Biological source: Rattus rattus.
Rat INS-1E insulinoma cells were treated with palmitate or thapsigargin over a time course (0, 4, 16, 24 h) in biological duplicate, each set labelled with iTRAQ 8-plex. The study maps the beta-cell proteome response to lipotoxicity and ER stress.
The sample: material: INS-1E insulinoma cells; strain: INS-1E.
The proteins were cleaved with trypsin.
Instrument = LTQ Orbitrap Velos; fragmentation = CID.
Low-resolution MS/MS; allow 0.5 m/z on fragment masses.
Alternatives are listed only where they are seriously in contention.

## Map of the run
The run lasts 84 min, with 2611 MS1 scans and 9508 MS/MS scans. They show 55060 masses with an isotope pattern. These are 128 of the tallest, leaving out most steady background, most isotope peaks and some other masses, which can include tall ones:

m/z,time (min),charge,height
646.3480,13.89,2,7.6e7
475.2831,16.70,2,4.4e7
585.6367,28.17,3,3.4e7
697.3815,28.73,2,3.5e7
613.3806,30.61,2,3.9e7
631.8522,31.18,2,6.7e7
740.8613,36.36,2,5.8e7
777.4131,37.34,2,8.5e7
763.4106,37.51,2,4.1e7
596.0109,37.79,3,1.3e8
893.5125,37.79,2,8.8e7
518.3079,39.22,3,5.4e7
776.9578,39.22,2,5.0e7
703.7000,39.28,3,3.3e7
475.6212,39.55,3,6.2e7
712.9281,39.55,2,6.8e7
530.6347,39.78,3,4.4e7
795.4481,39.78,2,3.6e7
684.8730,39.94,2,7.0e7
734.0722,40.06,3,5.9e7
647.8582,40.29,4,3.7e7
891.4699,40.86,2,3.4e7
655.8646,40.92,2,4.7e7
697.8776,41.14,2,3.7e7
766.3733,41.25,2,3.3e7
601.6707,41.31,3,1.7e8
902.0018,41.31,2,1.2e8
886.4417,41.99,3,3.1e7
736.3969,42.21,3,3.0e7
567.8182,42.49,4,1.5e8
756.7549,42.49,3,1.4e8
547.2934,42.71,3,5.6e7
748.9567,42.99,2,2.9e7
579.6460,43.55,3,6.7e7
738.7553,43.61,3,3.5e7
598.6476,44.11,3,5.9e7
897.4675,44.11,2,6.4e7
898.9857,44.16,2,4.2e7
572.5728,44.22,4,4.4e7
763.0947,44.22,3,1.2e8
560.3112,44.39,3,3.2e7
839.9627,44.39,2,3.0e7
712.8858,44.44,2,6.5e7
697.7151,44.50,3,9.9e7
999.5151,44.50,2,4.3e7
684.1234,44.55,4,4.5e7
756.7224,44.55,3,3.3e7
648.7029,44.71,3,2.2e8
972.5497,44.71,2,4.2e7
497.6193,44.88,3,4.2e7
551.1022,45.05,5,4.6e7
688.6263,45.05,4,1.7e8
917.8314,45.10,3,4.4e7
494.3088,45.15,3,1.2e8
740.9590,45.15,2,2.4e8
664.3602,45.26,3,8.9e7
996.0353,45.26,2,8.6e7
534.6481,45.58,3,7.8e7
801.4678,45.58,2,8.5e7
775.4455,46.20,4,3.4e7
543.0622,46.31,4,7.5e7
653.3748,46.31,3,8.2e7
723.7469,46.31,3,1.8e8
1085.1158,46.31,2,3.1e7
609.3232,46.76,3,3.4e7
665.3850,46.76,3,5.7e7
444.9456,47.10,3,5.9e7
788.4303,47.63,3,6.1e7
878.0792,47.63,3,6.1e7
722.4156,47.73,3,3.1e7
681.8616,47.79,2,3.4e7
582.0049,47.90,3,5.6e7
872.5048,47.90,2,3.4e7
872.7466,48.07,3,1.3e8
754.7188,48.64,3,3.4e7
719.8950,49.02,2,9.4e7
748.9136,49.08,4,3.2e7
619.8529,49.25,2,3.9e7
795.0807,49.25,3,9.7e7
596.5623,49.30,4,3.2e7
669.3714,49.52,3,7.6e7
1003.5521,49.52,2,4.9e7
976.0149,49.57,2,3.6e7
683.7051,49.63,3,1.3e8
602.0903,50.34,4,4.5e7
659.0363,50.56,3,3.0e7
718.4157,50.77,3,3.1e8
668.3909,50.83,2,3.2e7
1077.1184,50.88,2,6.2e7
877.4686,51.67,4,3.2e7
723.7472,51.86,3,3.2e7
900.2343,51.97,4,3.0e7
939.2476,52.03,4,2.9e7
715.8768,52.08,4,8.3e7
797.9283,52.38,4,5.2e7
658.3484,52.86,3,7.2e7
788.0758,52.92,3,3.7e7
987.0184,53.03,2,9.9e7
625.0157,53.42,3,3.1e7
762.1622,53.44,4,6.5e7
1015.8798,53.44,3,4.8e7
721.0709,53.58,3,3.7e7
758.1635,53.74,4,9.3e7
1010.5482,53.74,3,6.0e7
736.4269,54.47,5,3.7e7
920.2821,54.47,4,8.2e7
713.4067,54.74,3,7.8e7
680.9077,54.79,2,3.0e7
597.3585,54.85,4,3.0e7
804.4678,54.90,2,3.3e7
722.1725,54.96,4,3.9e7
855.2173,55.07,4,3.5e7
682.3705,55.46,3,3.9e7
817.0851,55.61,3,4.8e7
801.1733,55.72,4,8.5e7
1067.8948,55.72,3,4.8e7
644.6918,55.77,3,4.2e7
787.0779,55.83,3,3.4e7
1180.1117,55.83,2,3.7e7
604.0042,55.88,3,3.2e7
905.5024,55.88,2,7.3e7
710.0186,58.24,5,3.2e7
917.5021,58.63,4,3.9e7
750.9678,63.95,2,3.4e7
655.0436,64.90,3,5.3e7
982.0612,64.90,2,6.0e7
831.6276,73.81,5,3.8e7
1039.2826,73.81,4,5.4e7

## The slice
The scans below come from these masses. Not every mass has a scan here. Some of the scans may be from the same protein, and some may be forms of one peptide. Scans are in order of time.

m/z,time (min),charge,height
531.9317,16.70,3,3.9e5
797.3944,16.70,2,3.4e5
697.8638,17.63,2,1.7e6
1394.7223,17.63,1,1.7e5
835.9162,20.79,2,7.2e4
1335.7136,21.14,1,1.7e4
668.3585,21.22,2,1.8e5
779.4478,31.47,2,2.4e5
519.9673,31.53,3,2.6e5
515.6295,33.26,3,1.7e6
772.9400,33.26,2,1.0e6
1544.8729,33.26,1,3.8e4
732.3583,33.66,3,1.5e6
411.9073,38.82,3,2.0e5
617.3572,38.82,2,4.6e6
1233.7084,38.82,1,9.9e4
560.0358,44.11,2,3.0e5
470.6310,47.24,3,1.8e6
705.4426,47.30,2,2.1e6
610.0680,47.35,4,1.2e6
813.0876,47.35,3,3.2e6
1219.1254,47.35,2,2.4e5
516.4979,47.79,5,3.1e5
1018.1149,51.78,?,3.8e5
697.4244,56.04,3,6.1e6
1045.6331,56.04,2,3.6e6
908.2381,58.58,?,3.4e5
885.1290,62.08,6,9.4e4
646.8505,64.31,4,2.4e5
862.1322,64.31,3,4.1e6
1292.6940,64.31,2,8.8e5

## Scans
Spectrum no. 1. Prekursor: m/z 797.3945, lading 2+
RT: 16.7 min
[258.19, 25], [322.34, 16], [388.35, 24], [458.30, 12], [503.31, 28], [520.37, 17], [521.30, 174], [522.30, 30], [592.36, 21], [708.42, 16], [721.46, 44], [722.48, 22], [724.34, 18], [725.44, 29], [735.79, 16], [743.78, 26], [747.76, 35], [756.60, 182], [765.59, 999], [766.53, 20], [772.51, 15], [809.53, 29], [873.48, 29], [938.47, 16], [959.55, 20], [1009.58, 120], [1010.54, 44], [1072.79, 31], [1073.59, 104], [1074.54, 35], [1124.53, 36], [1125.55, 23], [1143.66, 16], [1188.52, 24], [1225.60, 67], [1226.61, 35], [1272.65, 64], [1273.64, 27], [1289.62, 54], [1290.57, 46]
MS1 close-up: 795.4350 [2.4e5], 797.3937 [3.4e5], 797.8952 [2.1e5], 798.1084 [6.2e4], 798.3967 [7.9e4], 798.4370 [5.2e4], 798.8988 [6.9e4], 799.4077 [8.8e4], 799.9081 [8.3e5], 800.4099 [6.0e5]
First choice: [+304.2054]-TDAETHLAEM[+15.9949]R
Reliability: very strong, 99%
Peak annotations: 503.31 b2-H2O, 521.30 b2, 522.30 y4, 592.36 b3, 721.46 b4, 722.48 b4 iso1, 873.48 y7, 959.55 b6, 1072.79 b7, 1073.59 y9, 1074.54 y9 iso1, 1143.66 b8, 1188.52 y10, 1272.65 b9, 1273.64 b9 iso1

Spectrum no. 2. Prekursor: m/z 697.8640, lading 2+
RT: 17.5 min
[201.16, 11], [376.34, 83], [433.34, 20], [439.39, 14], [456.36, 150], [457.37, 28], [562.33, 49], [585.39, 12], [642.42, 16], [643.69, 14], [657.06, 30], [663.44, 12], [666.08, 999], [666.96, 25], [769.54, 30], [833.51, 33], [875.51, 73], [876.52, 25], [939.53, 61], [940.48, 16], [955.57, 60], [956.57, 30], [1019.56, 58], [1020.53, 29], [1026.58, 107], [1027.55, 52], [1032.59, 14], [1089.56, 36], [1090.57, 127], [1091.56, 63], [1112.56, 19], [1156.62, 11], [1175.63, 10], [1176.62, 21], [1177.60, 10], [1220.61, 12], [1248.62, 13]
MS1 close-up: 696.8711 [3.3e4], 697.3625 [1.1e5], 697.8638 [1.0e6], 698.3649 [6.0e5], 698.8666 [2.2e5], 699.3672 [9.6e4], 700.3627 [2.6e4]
First choice: [+304.2054]-AGETM[+15.9949]EPALR
Reliability: very strong, 99%
Peak annotations: 376.34 b1, 433.34 b2, 456.36 y4, 457.37 y4 iso1, 562.33 b3, 663.44 b4, 833.51 y7, 939.53 b6, 940.48 b6 iso1, 1019.56 y9, 1020.53 y9 iso1, 1089.56 b8-H2O, 1090.57 b8-NH3, 1091.56 b8-NH3 iso1

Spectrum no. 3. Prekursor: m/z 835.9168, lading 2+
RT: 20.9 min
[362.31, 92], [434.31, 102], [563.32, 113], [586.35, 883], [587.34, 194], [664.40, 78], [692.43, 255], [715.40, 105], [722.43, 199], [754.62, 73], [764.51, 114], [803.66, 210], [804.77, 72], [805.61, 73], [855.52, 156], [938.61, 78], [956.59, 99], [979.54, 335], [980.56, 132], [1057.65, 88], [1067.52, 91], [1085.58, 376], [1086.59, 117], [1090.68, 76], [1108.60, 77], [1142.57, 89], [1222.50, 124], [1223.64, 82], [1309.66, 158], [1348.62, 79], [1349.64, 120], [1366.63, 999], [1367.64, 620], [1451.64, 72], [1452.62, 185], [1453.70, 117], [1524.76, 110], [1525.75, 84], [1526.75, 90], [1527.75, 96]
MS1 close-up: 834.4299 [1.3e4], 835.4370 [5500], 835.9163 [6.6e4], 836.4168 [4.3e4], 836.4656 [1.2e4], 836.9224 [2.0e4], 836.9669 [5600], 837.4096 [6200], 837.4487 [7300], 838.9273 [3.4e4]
First choice: [+304.2054]-GSNEYTEGPSVAR
Reliability: very strong, 99%
Peak annotations: 362.31 b1, 563.32 b3, 586.35 y6, 587.34 y6 iso1, 664.40 a4, 692.43 b4, 715.40 y7, 855.52 b5, 938.61 b6-H2O, 956.59 b6, 979.54 y9, 980.56 y9 iso1, 1067.52 b7-H2O, 1085.58 b7, 1086.59 b7 iso1, 1090.68 y10-H2O, 1108.60 y10, 1142.57 b8, 1222.50 y11, 1223.64 y11 iso1, 1309.66 y12

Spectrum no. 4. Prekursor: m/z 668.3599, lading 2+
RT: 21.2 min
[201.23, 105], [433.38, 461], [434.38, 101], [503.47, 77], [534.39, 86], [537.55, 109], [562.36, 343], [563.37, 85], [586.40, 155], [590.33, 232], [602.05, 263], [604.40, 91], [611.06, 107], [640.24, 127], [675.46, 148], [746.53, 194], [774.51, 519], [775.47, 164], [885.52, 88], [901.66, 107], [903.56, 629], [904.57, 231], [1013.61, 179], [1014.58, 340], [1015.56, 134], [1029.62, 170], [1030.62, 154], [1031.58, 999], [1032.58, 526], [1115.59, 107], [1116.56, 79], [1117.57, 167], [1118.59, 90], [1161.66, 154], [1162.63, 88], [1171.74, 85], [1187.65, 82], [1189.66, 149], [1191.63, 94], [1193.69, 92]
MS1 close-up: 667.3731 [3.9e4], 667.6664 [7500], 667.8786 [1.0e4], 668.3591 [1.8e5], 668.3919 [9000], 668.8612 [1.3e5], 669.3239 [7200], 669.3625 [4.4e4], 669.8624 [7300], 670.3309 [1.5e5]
First choice: [+304.2054]-QELASQAER
Reliability: very strong, 99%
Peak annotations: 433.38 b1, 434.38 b1 iso1, 503.47 y4, 534.39 a2, 562.36 b2, 563.37 b2 iso1, 590.33 y5, 675.46 b3, 746.53 b4, 774.51 y7, 775.47 y7 iso1, 885.52 y8-H2O, 903.56 y8, 904.57 y8 iso1, 1014.58 b7-H2O, 1161.66 b8, 1162.63 b8 iso1

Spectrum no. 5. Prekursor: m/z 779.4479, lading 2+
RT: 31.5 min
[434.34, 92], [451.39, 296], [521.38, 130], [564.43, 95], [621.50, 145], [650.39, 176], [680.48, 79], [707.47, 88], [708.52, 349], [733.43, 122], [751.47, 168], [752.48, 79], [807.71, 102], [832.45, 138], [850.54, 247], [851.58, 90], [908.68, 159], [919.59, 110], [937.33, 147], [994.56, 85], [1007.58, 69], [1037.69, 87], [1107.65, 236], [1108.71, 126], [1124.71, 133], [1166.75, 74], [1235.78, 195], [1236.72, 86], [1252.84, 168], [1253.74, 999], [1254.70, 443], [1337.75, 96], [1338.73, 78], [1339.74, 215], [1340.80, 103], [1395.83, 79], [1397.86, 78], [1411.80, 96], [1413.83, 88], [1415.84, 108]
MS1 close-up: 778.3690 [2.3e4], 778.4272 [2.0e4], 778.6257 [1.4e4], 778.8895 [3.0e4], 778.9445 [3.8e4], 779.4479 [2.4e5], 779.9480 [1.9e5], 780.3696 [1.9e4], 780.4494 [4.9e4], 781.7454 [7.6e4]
First choice: [+304.2054]-SEETVSGLK[+304.2054]
Reliability: very strong, 99%
Peak annotations: 434.34 y1-NH3, 451.39 y1, 521.38 b2, 564.43 y2, 621.50 y3, 650.39 b3, 708.52 y4, 733.43 b4-H2O, 751.47 b4, 752.48 b4 iso1, 807.71 y5, 832.45 b5-H2O, 850.54 b5, 851.58 b5 iso1, 908.68 y6, 919.59 b6-H2O, 994.56 b7, 1037.69 y7, 1107.65 b8, 1108.71 b8 iso1, 1166.75 y8

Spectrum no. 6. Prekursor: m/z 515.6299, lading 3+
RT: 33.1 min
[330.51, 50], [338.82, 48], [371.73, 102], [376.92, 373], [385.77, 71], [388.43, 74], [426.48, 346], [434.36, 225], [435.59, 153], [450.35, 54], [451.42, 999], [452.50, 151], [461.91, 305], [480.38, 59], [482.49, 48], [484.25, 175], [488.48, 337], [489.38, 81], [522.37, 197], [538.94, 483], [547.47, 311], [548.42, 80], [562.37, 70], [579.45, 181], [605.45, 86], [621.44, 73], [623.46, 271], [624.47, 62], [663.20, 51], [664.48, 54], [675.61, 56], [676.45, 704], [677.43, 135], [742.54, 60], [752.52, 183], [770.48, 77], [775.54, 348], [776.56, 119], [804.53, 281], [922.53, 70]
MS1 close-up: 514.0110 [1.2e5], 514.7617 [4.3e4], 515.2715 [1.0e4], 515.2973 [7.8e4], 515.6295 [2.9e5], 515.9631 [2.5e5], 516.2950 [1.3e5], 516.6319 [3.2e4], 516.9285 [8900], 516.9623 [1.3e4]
First choice: [+304.2054]-ELEVM[+15.9949]TAK[+304.2054]
Reliability: very strong, 99%
Peak annotations: 376.92 y4-H2O++, 385.77 y4++, 388.43 b4++, 426.48 y5-H2O++, 434.36 b1, 451.42 y1, 452.50 y1 iso1, 461.91 b5++, 522.37 y2, 538.94 b7-H2O++, 547.47 b2, 548.42 b2 iso1, 605.45 y3-H2O, 623.46 y3, 624.47 y3 iso1, 676.45 b3, 677.43 b3 iso1, 752.52 y4-H2O, 770.48 y4, 775.54 b4, 776.56 b4 iso1, 922.53 b5

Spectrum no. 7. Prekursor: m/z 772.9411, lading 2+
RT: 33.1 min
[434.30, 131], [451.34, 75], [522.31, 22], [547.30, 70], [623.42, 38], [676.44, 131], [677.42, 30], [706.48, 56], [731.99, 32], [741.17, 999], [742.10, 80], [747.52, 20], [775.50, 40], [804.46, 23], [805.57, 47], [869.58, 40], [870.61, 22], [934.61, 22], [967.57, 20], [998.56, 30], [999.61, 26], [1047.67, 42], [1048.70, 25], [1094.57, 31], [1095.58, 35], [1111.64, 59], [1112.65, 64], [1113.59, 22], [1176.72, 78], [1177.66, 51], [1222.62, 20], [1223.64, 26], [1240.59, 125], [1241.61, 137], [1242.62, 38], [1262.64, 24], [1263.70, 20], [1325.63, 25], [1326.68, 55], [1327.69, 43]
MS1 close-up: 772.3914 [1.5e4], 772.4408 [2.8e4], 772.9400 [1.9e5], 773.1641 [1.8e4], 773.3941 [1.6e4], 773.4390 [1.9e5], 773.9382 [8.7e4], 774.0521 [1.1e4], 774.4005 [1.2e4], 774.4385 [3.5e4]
The same neutral mass as scan 6, at another charge and at about the same time. Shared peaks include scan 6's b1, b3, b4, y1, y2 and y3.
First choice: [+304.2054]-ELEVM[+15.9949]TAK[+304.2054]
Reliability: very strong, 99%
Peak annotations: 434.30 b1, 451.34 y1, 522.31 y2, 623.42 y3, 676.44 b3, 677.42 b3 iso1, 747.52 a4, 775.50 b4, 869.58 y5, 870.61 y5 iso1, 998.56 y6, 1094.57 b7, 1111.64 y7

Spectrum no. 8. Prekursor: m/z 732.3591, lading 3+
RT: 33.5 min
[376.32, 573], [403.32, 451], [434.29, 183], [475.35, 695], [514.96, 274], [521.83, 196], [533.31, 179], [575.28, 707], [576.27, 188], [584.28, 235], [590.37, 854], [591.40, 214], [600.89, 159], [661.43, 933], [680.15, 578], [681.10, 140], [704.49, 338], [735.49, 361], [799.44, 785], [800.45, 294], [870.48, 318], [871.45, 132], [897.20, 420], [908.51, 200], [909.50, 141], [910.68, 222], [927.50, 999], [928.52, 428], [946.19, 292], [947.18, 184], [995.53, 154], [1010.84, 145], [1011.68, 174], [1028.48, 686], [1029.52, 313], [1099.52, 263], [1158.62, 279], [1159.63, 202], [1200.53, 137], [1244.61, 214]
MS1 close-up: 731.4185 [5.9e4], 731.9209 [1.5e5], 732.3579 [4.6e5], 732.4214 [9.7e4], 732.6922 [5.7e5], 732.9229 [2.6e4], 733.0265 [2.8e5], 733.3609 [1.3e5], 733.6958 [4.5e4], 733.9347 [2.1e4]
First choice: unknown

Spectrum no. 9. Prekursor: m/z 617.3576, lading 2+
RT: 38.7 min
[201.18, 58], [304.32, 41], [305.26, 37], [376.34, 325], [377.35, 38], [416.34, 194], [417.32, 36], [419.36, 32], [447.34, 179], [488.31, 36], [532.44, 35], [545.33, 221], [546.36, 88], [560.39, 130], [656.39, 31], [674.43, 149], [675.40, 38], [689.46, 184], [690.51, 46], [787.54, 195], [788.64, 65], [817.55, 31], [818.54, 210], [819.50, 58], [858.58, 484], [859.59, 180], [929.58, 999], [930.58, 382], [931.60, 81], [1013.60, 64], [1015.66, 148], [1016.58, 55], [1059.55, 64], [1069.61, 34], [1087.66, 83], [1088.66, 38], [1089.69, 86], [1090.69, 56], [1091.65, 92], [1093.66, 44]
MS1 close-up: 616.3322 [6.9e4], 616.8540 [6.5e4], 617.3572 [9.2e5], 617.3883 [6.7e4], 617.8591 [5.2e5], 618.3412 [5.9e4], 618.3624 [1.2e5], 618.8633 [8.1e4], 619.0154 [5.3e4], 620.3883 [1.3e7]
First choice: [+304.2054]-AALEELQR
Reliability: very strong, 99%
Peak annotations: 376.34 b1, 377.35 b1 iso1, 416.34 y3, 417.32 y3 iso1, 419.36 a2, 447.34 b2, 532.44 a3, 545.33 y4, 546.36 y4 iso1, 560.39 b3, 656.39 y5-H2O, 674.43 y5, 675.40 y5 iso1, 689.46 b4, 690.51 b4 iso1, 787.54 y6, 788.64 y6 iso1, 818.54 b5, 819.50 b5 iso1, 858.58 y7, 859.59 y7 iso1, 1059.55 b7

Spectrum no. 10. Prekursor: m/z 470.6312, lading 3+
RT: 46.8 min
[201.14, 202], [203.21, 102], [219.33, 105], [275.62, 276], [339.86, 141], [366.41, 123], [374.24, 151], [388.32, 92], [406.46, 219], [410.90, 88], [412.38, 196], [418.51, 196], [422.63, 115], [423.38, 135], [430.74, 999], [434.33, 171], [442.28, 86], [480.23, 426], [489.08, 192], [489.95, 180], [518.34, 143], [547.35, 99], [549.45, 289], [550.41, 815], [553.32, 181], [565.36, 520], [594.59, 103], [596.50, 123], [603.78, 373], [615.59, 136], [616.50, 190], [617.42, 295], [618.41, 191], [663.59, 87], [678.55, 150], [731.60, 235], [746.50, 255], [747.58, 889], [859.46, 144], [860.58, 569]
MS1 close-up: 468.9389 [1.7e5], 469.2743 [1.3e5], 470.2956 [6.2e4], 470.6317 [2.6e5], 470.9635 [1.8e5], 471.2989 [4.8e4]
First choice: [+304.2054]-ELAELVK[+304.2054]
Reliability: very strong, 98%
Peak annotations: 374.24 b4++, 423.38 y5-H2O++, 430.74 b5++, 434.33 b1, 480.23 b6++, 489.08 y6++, 547.35 b2, 550.41 y2, 663.59 y3, 747.58 b4, 860.58 b5

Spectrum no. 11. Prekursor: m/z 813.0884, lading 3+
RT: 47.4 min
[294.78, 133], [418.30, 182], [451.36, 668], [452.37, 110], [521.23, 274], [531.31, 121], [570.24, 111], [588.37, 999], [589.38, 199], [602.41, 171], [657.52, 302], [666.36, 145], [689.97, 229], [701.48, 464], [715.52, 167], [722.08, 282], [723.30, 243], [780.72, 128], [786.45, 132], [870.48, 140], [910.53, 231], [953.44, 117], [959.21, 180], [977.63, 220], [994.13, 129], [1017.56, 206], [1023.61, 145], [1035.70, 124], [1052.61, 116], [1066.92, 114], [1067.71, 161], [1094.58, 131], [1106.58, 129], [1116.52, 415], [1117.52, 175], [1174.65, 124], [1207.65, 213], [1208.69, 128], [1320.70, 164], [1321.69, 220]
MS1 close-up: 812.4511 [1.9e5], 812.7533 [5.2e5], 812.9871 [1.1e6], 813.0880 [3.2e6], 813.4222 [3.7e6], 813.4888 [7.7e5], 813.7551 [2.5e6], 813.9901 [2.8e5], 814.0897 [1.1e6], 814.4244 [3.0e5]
First choice: [+304.2054]-TDSDM[+15.9949]FVNTEYLIHK[+304.2054]
Reliability: very strong, 99%
Peak annotations: 294.78 y2++, 451.36 y1, 452.37 y1 iso1, 521.23 b2, 588.37 y2, 589.38 y2 iso1, 657.52 b9-H2O++, 666.36 b9++, 701.48 y3, 722.08 b10-H2O++, 870.48 b5, 959.21 y13++, 977.63 y5, 994.13 b14++, 1017.56 b6, 1106.58 y6, 1116.52 b7, 1117.52 b7 iso1, 1207.65 y7, 1208.69 y7 iso1, 1321.69 y8

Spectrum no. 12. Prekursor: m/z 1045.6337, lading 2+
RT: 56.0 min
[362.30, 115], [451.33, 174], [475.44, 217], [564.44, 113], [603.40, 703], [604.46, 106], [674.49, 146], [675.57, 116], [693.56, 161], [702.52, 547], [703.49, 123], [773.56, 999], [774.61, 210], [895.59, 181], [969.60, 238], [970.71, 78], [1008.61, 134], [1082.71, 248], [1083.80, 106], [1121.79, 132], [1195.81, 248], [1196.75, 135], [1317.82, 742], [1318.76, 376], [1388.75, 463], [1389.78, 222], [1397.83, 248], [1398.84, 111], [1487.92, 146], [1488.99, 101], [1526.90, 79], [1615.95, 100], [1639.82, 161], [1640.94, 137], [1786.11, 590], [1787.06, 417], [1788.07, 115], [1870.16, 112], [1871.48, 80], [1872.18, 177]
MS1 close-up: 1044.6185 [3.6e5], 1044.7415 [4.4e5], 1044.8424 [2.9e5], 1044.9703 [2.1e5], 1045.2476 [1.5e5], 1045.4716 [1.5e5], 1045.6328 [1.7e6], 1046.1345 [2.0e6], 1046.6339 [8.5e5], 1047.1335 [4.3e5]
First choice: [+304.2054]-GLQVAPVLLSDELK[+304.2054]
Reliability: very strong, 99%
Peak annotations: 362.30 b1, 451.33 y1, 475.44 b2, 564.44 y2, 603.40 b3, 604.46 b3 iso1, 674.49 a4, 693.56 y3, 702.52 b4, 703.49 b4 iso1, 773.56 b5, 774.61 b5 iso1, 895.59 y5, 969.60 b7, 970.71 b7 iso1, 1008.61 y6, 1082.71 b8, 1083.80 b8 iso1, 1121.79 y7, 1195.81 b9, 1196.75 b9 iso1, 1317.82 y9, 1318.76 y9 iso1, 1388.75 y10, 1389.78 y10 iso1, 1397.83 b11, 1398.84 b11 iso1, 1487.92 y11, 1488.99 y11 iso1, 1526.90 b12, 1615.95 y12

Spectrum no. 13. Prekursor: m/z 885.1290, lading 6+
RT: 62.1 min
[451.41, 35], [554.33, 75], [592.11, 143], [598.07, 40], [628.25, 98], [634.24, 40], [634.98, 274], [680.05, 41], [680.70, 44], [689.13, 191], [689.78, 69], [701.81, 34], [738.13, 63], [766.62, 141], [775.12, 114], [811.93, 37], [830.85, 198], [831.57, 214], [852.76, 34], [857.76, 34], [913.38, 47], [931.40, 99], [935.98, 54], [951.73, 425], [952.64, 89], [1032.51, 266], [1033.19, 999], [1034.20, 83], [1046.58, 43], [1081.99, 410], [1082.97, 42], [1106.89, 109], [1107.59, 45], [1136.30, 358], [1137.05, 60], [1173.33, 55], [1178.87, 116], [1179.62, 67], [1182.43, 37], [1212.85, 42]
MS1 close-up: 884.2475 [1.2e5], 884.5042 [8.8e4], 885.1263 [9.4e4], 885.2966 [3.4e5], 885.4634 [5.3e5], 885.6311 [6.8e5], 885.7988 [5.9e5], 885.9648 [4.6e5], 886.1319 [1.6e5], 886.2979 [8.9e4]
First choice: no peptide assigned

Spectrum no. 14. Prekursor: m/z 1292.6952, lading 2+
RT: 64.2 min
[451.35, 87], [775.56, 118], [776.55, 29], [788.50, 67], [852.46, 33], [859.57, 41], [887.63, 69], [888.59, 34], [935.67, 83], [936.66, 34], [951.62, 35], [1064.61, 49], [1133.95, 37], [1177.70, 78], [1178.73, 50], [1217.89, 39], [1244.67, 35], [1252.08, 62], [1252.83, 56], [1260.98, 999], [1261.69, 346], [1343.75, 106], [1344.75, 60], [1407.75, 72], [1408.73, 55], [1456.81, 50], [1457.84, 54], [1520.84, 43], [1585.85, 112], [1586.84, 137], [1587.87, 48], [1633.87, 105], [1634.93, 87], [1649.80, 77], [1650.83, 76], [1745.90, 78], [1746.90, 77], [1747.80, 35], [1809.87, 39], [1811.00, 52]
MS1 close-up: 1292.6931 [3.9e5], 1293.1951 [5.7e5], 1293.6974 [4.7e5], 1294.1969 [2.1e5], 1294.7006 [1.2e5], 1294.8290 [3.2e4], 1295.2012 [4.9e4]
First choice: [+42.0106]-M[+15.9949]ETLYRVPFLVLEC[+57.0215]PNLK[+304.2054]
Reliability: strong, 90%
Peak annotations: 451.35 y1, 775.56 y4, 776.55 y4 iso1, 852.46 b6, 935.67 y5, 936.66 y5 iso1, 951.62 b7, 1064.61 y6, 1133.95 y16++, 1177.70 y7, 1178.73 y7 iso1, 1407.75 b11, 1408.73 b11 iso1, 1520.84 b12, 1633.87 y11, 1634.93 y11 iso1, 1649.80 b13, 1650.83 b13 iso1, 1809.87 b14, 1811.00 b14 iso1

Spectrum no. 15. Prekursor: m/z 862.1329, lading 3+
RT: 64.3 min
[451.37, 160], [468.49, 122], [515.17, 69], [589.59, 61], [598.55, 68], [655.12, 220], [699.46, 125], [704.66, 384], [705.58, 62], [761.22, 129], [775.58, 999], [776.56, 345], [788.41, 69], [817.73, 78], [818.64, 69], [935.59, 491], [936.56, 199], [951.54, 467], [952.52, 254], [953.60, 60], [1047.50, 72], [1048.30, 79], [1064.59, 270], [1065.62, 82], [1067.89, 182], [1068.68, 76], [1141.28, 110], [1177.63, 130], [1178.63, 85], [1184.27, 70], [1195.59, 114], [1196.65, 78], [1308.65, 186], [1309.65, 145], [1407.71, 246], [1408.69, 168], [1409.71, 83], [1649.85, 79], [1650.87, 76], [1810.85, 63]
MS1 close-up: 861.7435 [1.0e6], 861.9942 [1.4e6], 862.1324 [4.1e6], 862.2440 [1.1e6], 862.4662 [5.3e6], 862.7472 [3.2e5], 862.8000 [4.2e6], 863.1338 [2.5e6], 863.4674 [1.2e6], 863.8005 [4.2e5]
Same neutral mass as scan 14, at another charge and at about the same time. Recurring here: scan 14's b7, b11, b13, y1, y4, y5, y6 and y7.
First choice: [+42.0106]-M[+15.9949]ETLYRVPFLVLEC[+57.0215]PNLK[+304.2054]
Reliability: very strong, 99%
Peak annotations: 451.37 y1, 468.49 y5++, 515.17 b4-H2O, 598.55 b9++, 655.12 b10++, 704.66 b11++, 761.22 b12++, 775.58 y4, 776.56 y4 iso1, 817.73 y11++, 935.59 y5, 936.56 y5 iso1, 951.54 b7, 952.52 b7 iso1, 1047.50 y6-NH3, 1064.59 y6, 1065.62 y6 iso1, 1067.89 b17++, 1177.63 y7, 1178.63 y7 iso1, 1195.59 b9, 1196.65 b9 iso1, 1308.65 b10, 1309.65 b10 iso1, 1407.71 b11, 1408.69 b11 iso1, 1649.85 b13, 1650.87 b13 iso1

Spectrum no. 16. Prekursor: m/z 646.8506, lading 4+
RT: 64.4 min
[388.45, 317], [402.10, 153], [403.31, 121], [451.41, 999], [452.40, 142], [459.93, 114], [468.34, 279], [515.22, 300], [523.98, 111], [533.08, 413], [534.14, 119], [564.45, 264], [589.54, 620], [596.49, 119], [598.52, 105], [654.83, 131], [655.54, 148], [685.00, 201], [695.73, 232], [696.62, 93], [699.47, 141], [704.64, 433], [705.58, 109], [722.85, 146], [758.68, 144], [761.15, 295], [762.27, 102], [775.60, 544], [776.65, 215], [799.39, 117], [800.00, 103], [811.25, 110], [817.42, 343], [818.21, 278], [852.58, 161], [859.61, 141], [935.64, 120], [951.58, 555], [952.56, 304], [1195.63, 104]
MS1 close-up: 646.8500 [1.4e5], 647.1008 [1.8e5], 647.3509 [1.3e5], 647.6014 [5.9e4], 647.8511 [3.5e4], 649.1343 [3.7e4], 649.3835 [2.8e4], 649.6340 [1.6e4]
Same neutral mass as scan 14, at another charge and at about the same time. The peaks in common include that scan's b6, b7, y1, y4 and y5.
First choice: [+42.0106]-M[+15.9949]ETLYRVPFLVLEC[+57.0215]PNLK[+304.2054]
Reliability: very strong, 99%
Peak annotations: 388.45 y4++, 451.41 y1, 452.40 y1 iso1, 468.34 y5++, 515.22 b4-H2O, 533.08 y6++, 564.45 y2, 589.54 y7++ or b9-H2O++, 598.52 b9++, 654.83 b10++, 685.00 y14+++, 695.73 y9++ or b11-H2O++, 704.64 b11++, 722.85 y15+++, 761.15 b12++, 775.60 y4, 776.65 y4 iso1, 799.39 y17+++, 817.42 y11++, 852.58 b6, 935.64 y5, 951.58 b7, 952.56 b7 iso1, 1195.63 b9

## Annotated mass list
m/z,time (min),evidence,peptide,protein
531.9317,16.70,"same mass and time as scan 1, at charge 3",[+304.2054]-TDAETHLAEM[+15.9949]R,Numa1
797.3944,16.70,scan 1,[+304.2054]-TDAETHLAEM[+15.9949]R,Numa1
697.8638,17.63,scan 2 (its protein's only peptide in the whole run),[+304.2054]-AGETM[+15.9949]EPALR,Uckl1 (rests on one peptide)
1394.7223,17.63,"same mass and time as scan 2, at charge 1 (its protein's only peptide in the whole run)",[+304.2054]-AGETM[+15.9949]EPALR,Uckl1 (rests on one peptide)
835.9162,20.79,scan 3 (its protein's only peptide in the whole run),[+304.2054]-GSNEYTEGPSVAR,Spry1 (rests on one peptide)
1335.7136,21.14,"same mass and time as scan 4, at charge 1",[+304.2054]-QELASQAER,Numa1
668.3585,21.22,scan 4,[+304.2054]-QELASQAER,Numa1
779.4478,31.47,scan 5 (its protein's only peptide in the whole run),[+304.2054]-SEETVSGLK[+304.2054],Cleavage and polyadenylation specificity factor subunit 1 (A6HSB1) (rests on one peptide)
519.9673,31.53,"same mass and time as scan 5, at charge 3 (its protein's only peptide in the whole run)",[+304.2054]-SEETVSGLK[+304.2054],Cleavage and polyadenylation specificity factor subunit 1 (A6HSB1) (rests on one peptide)
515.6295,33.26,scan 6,[+304.2054]-ELEVM[+15.9949]TAK[+304.2054],Numa1
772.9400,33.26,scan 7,[+304.2054]-ELEVM[+15.9949]TAK[+304.2054],Numa1
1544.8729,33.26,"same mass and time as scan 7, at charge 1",[+304.2054]-ELEVM[+15.9949]TAK[+304.2054],Numa1
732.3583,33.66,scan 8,not assigned,-
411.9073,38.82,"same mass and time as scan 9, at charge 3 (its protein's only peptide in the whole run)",[+304.2054]-AALEELQR,Tubgcp3 (rests on one peptide)
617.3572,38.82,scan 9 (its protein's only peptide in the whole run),[+304.2054]-AALEELQR,Tubgcp3 (rests on one peptide)
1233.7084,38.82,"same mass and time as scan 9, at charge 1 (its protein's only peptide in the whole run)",[+304.2054]-AALEELQR,Tubgcp3 (rests on one peptide)
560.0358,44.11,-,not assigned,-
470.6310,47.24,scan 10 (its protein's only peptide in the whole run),[+304.2054]-ELAELVK[+304.2054],Meaf6 (rests on one peptide)
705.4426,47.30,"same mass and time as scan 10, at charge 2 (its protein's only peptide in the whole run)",[+304.2054]-ELAELVK[+304.2054],Meaf6 (rests on one peptide)
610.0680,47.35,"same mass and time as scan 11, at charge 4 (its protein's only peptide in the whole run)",[+304.2054]-TDSDM[+15.9949]FVNTEYLIHK[+304.2054],B3galt2 (rests on one peptide)
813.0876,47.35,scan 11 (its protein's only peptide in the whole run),[+304.2054]-TDSDM[+15.9949]FVNTEYLIHK[+304.2054],B3galt2 (rests on one peptide)
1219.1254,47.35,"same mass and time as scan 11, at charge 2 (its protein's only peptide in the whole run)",[+304.2054]-TDSDM[+15.9949]FVNTEYLIHK[+304.2054],B3galt2 (rests on one peptide)
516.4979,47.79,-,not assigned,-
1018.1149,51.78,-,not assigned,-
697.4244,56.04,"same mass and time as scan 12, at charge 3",[+304.2054]-GLQVAPVLLSDELK[+304.2054],Mvd
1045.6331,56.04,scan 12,[+304.2054]-GLQVAPVLLSDELK[+304.2054],Mvd
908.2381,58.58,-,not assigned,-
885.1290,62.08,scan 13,not assigned,-
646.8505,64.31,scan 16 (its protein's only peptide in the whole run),[+42.0106]-M[+15.9949]ETLYRVPFLVLEC[+57.0215]PNLK[+304.2054],Ostc (rests on one peptide)
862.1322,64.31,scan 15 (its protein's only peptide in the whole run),[+42.0106]-M[+15.9949]ETLYRVPFLVLEC[+57.0215]PNLK[+304.2054],Ostc (rests on one peptide)
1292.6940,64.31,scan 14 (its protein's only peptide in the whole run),[+42.0106]-M[+15.9949]ETLYRVPFLVLEC[+57.0215]PNLK[+304.2054],Ostc (rests on one peptide)

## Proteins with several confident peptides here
- Scans 1, 4, 6 and 7: 3 peptides of Nuclear mitotic apparatus protein 1 (Numa1, F1LW91, Rattus norvegicus). These scans cover residues 1307-1315, 1479-1489 and 1498-1505 of its 2106 residues.